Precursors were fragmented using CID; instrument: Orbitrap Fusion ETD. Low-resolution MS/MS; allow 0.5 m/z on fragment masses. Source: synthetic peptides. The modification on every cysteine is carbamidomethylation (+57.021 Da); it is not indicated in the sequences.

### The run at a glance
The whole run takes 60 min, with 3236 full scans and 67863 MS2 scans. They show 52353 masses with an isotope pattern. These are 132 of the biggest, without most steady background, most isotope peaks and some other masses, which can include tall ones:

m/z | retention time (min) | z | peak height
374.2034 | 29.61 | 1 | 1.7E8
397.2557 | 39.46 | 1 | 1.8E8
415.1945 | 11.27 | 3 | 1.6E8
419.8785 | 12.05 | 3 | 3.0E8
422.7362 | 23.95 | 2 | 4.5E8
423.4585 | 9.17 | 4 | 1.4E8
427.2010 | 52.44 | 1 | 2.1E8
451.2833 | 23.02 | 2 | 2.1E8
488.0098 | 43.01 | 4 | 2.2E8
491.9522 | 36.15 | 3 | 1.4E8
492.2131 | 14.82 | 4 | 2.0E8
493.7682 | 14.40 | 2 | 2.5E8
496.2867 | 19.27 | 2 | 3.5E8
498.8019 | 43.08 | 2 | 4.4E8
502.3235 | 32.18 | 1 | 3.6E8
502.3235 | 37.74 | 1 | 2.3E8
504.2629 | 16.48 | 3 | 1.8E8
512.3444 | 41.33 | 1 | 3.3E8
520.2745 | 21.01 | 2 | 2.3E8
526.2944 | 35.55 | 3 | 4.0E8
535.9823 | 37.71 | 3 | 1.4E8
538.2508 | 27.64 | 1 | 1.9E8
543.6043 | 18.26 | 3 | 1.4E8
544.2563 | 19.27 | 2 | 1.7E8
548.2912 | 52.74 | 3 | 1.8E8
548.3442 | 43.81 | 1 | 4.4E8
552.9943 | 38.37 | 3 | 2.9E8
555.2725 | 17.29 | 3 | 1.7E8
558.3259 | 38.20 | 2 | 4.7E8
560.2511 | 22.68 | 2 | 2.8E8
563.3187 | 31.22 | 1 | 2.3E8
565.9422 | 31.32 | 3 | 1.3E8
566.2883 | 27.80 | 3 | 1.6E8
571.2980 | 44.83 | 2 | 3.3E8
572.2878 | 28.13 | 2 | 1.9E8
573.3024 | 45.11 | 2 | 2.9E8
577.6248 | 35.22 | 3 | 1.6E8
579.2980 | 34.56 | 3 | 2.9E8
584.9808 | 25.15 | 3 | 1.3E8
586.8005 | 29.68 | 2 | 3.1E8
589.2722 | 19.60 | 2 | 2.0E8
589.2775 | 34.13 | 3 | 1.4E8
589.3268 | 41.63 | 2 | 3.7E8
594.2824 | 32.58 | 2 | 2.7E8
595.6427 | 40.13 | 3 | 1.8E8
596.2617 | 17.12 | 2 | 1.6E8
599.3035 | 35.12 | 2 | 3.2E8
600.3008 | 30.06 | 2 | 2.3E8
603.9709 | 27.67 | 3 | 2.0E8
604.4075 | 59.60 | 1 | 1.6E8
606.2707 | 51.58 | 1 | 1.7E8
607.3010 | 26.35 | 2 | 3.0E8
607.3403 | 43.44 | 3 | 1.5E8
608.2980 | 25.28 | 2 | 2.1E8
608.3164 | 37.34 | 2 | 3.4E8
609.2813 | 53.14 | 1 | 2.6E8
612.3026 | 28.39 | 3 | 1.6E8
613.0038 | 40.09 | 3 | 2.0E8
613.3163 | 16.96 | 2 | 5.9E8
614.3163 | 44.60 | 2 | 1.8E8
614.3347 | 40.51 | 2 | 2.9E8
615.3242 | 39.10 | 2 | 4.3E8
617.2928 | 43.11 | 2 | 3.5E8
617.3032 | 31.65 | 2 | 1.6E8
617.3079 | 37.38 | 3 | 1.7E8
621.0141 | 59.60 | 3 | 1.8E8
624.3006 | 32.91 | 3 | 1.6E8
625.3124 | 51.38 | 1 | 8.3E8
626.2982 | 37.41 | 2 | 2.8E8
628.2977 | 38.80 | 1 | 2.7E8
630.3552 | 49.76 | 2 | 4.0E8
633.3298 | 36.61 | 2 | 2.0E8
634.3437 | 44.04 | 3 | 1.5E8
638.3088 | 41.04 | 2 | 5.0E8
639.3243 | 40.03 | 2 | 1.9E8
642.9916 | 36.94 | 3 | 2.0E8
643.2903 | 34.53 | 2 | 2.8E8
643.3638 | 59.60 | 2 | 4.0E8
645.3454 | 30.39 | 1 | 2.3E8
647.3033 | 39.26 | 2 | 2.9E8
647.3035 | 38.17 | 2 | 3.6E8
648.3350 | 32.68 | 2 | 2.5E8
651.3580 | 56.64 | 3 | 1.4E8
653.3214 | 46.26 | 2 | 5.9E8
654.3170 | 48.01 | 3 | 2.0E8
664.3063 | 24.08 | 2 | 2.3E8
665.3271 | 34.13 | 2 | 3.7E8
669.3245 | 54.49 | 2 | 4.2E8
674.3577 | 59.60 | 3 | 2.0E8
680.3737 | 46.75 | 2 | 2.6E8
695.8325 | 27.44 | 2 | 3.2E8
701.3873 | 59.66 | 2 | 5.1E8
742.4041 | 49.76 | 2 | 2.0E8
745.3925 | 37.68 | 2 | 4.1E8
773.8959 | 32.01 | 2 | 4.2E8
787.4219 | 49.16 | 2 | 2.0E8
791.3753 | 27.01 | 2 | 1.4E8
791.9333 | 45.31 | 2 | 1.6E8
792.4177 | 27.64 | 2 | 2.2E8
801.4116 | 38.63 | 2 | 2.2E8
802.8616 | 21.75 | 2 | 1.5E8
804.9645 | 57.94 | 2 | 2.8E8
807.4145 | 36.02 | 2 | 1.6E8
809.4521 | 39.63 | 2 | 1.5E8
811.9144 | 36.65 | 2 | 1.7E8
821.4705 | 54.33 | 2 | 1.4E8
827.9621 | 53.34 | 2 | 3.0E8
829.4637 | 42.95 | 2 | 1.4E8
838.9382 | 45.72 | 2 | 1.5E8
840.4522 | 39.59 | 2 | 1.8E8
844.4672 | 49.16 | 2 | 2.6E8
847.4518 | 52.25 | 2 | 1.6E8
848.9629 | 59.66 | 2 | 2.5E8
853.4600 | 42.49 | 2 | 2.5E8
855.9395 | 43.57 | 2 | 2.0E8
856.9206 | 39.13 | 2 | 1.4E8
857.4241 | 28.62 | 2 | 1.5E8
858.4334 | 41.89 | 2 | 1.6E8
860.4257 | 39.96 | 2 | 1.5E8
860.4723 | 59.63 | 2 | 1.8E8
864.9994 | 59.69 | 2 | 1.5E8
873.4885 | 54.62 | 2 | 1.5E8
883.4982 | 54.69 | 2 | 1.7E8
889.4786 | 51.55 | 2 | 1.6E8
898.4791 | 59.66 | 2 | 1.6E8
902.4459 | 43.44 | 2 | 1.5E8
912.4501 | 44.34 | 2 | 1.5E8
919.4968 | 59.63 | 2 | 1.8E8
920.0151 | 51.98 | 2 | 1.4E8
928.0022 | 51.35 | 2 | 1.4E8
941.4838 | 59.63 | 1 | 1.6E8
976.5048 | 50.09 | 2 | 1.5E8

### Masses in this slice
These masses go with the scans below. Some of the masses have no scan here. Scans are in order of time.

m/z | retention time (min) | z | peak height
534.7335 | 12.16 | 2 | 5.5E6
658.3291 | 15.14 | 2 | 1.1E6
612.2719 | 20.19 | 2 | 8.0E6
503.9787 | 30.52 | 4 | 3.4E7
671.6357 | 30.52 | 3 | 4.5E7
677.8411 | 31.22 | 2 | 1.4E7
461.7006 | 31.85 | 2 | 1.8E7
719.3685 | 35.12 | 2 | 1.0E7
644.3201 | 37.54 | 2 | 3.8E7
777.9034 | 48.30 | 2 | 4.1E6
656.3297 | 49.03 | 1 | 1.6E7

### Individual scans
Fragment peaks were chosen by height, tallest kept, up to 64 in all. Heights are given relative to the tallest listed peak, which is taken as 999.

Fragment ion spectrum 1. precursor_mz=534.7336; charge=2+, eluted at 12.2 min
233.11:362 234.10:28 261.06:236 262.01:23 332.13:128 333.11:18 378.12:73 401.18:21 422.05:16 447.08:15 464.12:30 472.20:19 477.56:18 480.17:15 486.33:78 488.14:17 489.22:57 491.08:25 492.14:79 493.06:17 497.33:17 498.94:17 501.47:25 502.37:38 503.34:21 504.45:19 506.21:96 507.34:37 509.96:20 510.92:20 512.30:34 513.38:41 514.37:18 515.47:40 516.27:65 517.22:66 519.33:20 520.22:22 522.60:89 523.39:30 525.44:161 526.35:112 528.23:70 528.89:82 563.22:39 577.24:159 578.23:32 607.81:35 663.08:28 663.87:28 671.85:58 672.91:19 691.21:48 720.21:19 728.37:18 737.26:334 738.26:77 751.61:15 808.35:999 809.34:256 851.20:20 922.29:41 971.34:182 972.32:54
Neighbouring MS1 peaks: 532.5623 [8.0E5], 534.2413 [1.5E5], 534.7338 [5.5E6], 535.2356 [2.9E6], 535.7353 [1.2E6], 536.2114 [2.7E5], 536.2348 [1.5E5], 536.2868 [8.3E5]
Proposed sequence: PYACAQCAK, probability 0.99
Assignments: 378.12 y3, 506.21 y4, 577.24 y5, 737.26 y6, 808.35 y7, 971.34 y8, 486.33 y8++, 261.06 b2, 332.13 b3, 492.14 b4, 563.22 b5, 691.21 b6, 922.29 b8, 489.22 y4-NH3, 233.11 a2, 464.12 a4, 525.44 prec-H2O++, 493.06 b4 isotope, 507.34 y4 isotope, 578.23 y5 isotope, 738.26 y6 isotope, 809.34 y7 isotope, 972.32 y8 isotope

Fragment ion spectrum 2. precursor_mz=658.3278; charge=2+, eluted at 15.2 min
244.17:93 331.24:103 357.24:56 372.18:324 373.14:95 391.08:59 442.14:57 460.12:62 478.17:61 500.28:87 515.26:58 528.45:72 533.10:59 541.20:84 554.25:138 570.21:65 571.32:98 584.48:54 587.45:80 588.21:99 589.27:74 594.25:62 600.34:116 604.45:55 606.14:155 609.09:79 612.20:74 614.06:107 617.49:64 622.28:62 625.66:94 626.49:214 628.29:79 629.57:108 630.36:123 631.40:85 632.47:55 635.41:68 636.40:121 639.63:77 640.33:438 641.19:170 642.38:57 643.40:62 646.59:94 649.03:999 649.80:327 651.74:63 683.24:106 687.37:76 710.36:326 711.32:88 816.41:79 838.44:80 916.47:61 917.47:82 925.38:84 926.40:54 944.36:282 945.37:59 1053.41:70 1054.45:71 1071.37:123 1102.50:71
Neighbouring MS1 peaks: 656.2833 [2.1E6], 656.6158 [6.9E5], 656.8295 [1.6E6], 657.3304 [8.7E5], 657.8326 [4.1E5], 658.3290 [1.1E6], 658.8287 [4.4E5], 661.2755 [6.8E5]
Proposed sequence: SSSESQPLQPQK, probability 0.99
Assignments: 372.18 y3, 500.28 y4, 710.36 y6, 838.44 y7, 925.38 y8, 1054.45 y9, 571.32 y10++, 391.08 b4, 478.17 b5, 606.14 b6, 816.41 b8, 944.36 b9, 244.17 b3-H2O, 460.12 b5-H2O, 588.21 b6-H2O, 916.47 a9, 649.03 prec-H2O++, 711.32 y6 isotope, 945.37 b9 isotope

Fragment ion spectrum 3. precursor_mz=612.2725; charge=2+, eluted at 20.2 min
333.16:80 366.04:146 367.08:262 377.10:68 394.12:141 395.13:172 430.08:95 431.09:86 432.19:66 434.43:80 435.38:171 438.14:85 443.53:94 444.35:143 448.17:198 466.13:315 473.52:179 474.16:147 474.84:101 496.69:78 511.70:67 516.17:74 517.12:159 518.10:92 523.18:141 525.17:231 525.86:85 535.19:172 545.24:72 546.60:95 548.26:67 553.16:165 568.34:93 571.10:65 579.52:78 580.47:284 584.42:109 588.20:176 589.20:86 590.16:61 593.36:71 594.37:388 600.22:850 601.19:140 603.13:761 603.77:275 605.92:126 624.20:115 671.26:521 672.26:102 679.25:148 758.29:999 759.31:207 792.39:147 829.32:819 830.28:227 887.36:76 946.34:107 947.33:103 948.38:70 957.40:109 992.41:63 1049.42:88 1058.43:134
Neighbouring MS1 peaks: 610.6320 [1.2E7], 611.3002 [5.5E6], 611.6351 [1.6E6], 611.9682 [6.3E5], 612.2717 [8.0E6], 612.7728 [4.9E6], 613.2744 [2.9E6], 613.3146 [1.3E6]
Proposed sequence: SSGYASAPHVTM(ox), probability 0.99
Assignments: 366.04 y3, 600.22 y5, 671.26 y6, 758.29 y7, 829.32 y8, 992.41 y9, 496.69 y9++, 1049.42 y10, 395.13 b4, 466.13 b5, 553.16 b6, 624.20 b7, 957.40 b10, 1058.43 b11, 516.17 y10-H2O++, 377.10 b4-H2O, 448.17 b5-H2O, 535.19 b6-H2O, 367.08 a4, 438.14 a5, 525.17 y10++ or a6, 603.13 prec-H2O++, 601.19 y5 isotope, 672.26 y6 isotope, 759.31 y7 isotope, 830.28 y8 isotope

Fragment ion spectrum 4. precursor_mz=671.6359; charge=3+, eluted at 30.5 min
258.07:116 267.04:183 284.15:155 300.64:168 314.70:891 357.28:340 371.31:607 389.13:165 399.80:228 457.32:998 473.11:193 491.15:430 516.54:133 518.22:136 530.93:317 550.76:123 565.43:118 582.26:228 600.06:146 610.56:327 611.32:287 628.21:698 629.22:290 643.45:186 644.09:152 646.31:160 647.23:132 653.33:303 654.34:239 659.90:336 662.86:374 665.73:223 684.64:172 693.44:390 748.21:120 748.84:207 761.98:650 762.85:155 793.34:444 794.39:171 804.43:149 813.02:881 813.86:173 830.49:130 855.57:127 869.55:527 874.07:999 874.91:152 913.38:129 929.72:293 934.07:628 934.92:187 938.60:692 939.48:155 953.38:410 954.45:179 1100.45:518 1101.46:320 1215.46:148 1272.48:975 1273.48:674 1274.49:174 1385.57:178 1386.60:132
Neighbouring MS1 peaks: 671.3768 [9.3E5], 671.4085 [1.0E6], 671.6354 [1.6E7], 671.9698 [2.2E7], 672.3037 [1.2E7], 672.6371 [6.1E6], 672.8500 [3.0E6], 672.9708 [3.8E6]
Proposed sequence: HESHHIGDFCFQEIEK, probability 0.99
Assignments: 389.13 y3, 518.22 y4, 646.31 y5, 793.34 y6, 953.38 y7, 1100.45 y8, 550.76 y8++, 1215.46 y9, 1272.48 y10, 1385.57 y11, 693.44 y11++, 761.98 y12++, 830.49 y13++, 874.07 y14++, 938.60 y15++, 267.04 b2, 491.15 b4, 628.21 b5, 314.70 b5++, 371.31 b6++, 399.80 b7++, 913.38 b8, 457.32 b8++, 530.93 b9++, 610.56 b10++, 748.21 b12++, 813.02 b13++, 869.55 b14++, 934.07 b15++, 258.07 y2-H2O, 473.11 b4-H2O, 665.73 prec-H2O+++, 794.39 y6 isotope, 954.45 y7 isotope, 1101.46 y8 isotope, 1273.48 y10 isotope, 1386.60 y11 isotope

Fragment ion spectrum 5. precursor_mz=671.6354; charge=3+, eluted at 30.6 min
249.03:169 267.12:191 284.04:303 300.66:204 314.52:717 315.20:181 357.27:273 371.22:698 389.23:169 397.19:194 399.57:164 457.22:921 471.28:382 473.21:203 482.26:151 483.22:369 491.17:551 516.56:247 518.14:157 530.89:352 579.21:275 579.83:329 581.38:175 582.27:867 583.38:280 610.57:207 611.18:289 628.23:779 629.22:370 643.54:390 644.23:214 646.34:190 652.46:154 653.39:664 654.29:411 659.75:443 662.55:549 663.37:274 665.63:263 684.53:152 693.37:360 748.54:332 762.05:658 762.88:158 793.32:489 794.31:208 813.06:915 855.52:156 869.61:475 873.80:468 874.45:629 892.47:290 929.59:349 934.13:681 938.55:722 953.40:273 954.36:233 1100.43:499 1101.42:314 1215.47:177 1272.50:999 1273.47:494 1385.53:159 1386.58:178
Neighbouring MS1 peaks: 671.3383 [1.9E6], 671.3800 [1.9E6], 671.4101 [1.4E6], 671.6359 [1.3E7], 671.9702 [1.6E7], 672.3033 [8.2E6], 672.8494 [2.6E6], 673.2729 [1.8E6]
Same precursor as scan 4 and at about the same time. Shared peaks include that scan's y8, y9, y10, y11, y11++, y12++, y14++ and y15++.
Proposed sequence: HESHHIGDFCFQEIEK, probability 0.99
Assignments: 389.23 y3, 518.14 y4, 646.34 y5, 793.32 y6, 397.19 y6++, 953.40 y7, 1100.43 y8, 1215.47 y9, 1272.50 y10, 1385.53 y11, 693.37 y11++, 762.05 y12++, 873.80 y14++, 938.55 y15++, 267.12 b2, 491.17 b4, 628.23 b5, 314.52 b5++, 399.57 b7++, 457.22 b8++, 530.89 b9++, 610.57 b10++, 748.54 b12++, 813.06 b13++, 869.61 b14++, 934.13 b15++, 249.03 b2-H2O, 473.21 b4-H2O, 371.22 b6++ or y3-H2O, 684.53 b11++ or y11-H2O++, 665.63 prec-H2O+++, 629.22 b5 isotope, 794.31 y6 isotope, 1101.42 y8 isotope, 1273.47 y10 isotope

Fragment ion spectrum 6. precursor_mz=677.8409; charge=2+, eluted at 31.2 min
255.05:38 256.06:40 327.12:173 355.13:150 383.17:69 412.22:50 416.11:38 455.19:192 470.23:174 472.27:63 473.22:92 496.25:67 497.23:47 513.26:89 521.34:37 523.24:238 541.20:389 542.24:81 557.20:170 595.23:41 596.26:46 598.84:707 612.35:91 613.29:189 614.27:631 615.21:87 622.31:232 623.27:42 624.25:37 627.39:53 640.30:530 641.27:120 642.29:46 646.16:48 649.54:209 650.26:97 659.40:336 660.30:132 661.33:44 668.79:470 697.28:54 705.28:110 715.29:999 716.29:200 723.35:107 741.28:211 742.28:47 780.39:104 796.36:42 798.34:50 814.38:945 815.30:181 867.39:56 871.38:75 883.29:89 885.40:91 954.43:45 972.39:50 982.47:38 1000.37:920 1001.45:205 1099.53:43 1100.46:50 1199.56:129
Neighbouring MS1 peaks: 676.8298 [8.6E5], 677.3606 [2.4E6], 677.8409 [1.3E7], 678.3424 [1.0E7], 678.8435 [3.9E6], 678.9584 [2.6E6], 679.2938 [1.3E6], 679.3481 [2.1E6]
Proposed sequence: TGPVWVTGSSQVH, probability 0.99
Assignments: 255.05 y2, 383.17 y3, 470.23 y4, 557.20 y5, 614.27 y6, 715.29 y7, 814.38 y8, 1000.37 y9, 1099.53 y10, 598.84 y11++, 627.39 y12++, 256.06 b3, 355.13 b4, 541.20 b5, 640.30 b6, 741.28 b7, 798.34 b8, 885.40 b9, 972.39 b10, 1100.46 b11, 1199.56 b12, 596.26 y6-H2O, 697.28 y7-H2O, 796.36 y8-H2O, 982.47 y9-H2O, 523.24 b5-H2O, 622.31 b6-H2O, 723.35 b7-H2O, 780.39 b8-H2O, 867.39 b9-H2O, 954.43 b10-H2O, 327.12 a4, 513.26 a5, 612.35 a6, 668.79 prec-H2O++, 542.24 b5 isotope, 615.21 y6 isotope, 623.27 b6-H2O isotope, 641.27 b6 isotope, 716.29 y7 isotope, 742.28 b7 isotope, 815.30 y8 isotope, 1001.45 y9 isotope

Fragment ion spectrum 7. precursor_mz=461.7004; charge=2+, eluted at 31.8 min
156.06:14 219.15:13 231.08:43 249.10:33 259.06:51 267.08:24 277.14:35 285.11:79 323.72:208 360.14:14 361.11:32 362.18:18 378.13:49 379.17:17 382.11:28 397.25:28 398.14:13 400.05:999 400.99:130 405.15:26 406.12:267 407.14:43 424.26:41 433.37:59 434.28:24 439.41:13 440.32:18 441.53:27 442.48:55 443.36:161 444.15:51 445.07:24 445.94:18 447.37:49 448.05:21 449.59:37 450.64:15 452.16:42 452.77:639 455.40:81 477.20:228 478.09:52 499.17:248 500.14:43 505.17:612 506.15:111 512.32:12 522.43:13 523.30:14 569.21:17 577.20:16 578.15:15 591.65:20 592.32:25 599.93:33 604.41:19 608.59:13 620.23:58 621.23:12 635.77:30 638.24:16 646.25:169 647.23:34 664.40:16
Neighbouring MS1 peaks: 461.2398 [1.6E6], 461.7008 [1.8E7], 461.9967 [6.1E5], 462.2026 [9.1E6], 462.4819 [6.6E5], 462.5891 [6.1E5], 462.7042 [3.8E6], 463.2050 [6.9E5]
Proposed sequence: EFFVDEH, probability 0.99
Assignments: 285.11 y2, 400.05 y3, 499.17 y4, 646.25 y5, 323.72 y5++, 277.14 b2, 424.26 b3, 267.08 y2-H2O, 382.11 y3-H2O, 259.06 b2-H2O, 406.12 b3-H2O, 505.17 b4-H2O, 620.23 b5-H2O, 249.10 a2, 452.77 prec-H2O++, 400.99 y3 isotope, 407.14 b3-H2O isotope, 500.14 y4 isotope, 506.15 b4-H2O isotope, 621.23 b5-H2O isotope, 647.23 y5 isotope

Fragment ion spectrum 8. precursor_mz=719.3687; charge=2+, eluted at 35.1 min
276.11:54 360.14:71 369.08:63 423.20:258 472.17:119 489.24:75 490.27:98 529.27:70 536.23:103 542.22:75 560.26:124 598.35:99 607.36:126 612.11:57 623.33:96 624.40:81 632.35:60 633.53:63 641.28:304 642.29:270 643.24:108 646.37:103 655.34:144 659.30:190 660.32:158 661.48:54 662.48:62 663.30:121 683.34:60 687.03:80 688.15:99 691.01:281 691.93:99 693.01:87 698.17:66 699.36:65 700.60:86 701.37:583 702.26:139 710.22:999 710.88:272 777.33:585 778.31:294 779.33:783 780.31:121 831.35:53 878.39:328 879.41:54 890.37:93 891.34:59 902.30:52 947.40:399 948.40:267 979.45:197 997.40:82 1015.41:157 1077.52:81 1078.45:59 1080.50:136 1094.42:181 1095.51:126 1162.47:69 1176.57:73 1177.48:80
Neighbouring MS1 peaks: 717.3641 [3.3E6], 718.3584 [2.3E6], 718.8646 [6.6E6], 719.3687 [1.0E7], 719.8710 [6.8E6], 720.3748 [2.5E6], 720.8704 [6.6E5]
Proposed sequence: GATQTTVGDALFTR, probability 0.99
Assignments: 276.11 y2, 423.20 y3, 536.23 y4, 607.36 y5, 779.33 y7, 878.39 y8, 979.45 y9, 490.27 y9++, 1080.50 y10, 655.34 y12++, 691.01 y13++, 560.26 b6, 659.30 b7, 831.35 b9, 902.30 b10, 1015.41 b11, 1162.47 b12, 542.22 b6-H2O, 641.28 b7-H2O, 698.17 b8-H2O, 997.40 b11-H2O, 710.22 prec-H2O++, 780.31 y7 isotope, 879.41 y8 isotope

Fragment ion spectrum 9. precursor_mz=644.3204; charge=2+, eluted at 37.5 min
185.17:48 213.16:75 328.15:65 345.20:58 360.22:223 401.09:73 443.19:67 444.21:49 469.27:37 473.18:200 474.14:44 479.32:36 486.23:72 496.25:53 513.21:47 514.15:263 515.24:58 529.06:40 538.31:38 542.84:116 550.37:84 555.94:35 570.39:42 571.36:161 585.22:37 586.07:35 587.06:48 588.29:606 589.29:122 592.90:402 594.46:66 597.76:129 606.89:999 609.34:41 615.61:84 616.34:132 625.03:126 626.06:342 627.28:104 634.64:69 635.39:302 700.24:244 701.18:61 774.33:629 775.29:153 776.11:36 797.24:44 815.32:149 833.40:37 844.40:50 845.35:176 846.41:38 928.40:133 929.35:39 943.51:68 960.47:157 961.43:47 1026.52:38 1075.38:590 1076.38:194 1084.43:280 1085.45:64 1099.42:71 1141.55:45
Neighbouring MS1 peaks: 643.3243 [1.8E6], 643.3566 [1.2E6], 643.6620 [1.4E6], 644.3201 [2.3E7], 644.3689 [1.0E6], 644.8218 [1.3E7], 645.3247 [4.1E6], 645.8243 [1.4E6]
Proposed sequence: VLDDAWDLRGAG, probability 0.99
Assignments: 360.22 y4, 473.18 y5, 588.29 y6, 774.33 y7, 845.35 y8, 960.47 y9, 1075.38 y10, 538.31 y10++, 213.16 b2, 328.15 b3, 443.19 b4, 514.15 b5, 700.24 b6, 815.32 b7, 928.40 b8, 1084.43 b9, 542.84 b9++, 1141.55 b10, 606.89 b11++, 496.25 b5-H2O, 797.24 b7-H2O, 185.17 a2, 486.23 a5, 571.36 b10++ or y6-NH3, 635.39 prec-H2O++, 474.14 y5 isotope, 515.24 b5 isotope, 589.29 y6 isotope, 701.18 b6 isotope, 775.29 y7 isotope, 846.41 y8 isotope, 929.35 b8 isotope, 961.43 y9 isotope, 1076.38 y10 isotope, 1085.45 b9 isotope

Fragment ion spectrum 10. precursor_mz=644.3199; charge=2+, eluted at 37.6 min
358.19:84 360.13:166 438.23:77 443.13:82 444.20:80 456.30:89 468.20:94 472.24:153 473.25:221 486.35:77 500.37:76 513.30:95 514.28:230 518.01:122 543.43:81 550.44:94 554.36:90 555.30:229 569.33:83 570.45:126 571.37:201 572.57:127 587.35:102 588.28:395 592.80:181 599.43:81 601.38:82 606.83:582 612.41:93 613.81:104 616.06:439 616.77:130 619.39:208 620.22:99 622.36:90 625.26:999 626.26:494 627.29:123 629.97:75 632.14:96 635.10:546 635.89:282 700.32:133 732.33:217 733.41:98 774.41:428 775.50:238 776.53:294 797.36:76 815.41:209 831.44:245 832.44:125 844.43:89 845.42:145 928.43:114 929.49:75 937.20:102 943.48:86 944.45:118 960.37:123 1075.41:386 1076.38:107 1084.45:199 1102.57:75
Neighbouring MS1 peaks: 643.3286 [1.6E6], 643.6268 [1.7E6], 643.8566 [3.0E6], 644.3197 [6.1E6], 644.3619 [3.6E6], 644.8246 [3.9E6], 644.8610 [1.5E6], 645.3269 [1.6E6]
Same precursor as scan 9 and at about the same time. Shared peaks include that scan's b11++, y4, y5, y6, y7, y8, y9 and y10.
Proposed sequence: VLDDAWDLRGAG, probability 0.99
Assignments: 360.13 y4, 473.25 y5, 588.28 y6, 774.41 y7, 845.42 y8, 960.37 y9, 1075.41 y10, 443.13 b4, 514.28 b5, 700.32 b6, 815.41 b7, 928.43 b8, 1084.45 b9, 606.83 b11++, 797.36 b7-H2O, 486.35 a5, 635.10 prec-H2O++, 775.50 y7 isotope, 929.49 b8 isotope, 1076.38 y10 isotope

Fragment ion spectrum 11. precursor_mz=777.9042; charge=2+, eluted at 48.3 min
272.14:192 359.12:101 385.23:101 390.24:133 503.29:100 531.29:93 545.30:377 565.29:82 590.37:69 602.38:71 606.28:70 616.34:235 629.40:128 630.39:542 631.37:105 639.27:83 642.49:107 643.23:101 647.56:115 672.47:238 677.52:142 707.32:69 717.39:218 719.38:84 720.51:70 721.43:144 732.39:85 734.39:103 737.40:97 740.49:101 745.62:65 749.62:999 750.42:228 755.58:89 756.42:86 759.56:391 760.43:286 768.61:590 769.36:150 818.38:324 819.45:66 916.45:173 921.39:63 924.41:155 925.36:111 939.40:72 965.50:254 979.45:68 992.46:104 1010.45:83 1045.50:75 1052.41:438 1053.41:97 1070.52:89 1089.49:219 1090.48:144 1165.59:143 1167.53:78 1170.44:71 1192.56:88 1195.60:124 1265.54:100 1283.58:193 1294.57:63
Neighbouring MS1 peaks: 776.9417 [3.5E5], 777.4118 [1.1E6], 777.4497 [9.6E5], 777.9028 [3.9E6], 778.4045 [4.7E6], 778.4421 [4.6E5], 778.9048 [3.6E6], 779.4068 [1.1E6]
Proposed sequence: FLEISFTTACIPR, probability 0.99
Assignments: 272.14 y2, 385.23 y3, 545.30 y4, 616.34 y5, 717.39 y6, 359.12 y6++, 818.38 y7, 965.50 y8, 1052.41 y9, 1165.59 y10, 1294.57 y11, 390.24 b3, 503.29 b4, 590.37 b5, 737.40 b6, 939.40 b8, 1010.45 b9, 1170.44 b10, 1283.58 b11, 719.38 b6-H2O, 921.39 b8-H2O, 992.46 b9-H2O, 1265.54 b11-H2O, 768.61 prec-H2O++, 819.45 y7 isotope, 1053.41 y9 isotope

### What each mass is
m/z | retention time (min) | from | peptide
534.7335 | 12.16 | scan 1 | PYACAQCAK
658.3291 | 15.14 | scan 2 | SSSESQPLQPQK
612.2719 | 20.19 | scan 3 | SSGYASAPHVTM(ox)
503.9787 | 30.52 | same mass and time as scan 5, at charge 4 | HESHHIGDFCFQEIEK
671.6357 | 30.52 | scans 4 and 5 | HESHHIGDFCFQEIEK
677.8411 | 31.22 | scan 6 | TGPVWVTGSSQVH
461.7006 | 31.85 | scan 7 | EFFVDEH
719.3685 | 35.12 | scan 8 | GATQTTVGDALFTR
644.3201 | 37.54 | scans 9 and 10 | VLDDAWDLRGAG
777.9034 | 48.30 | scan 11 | FLEISFTTACIPR
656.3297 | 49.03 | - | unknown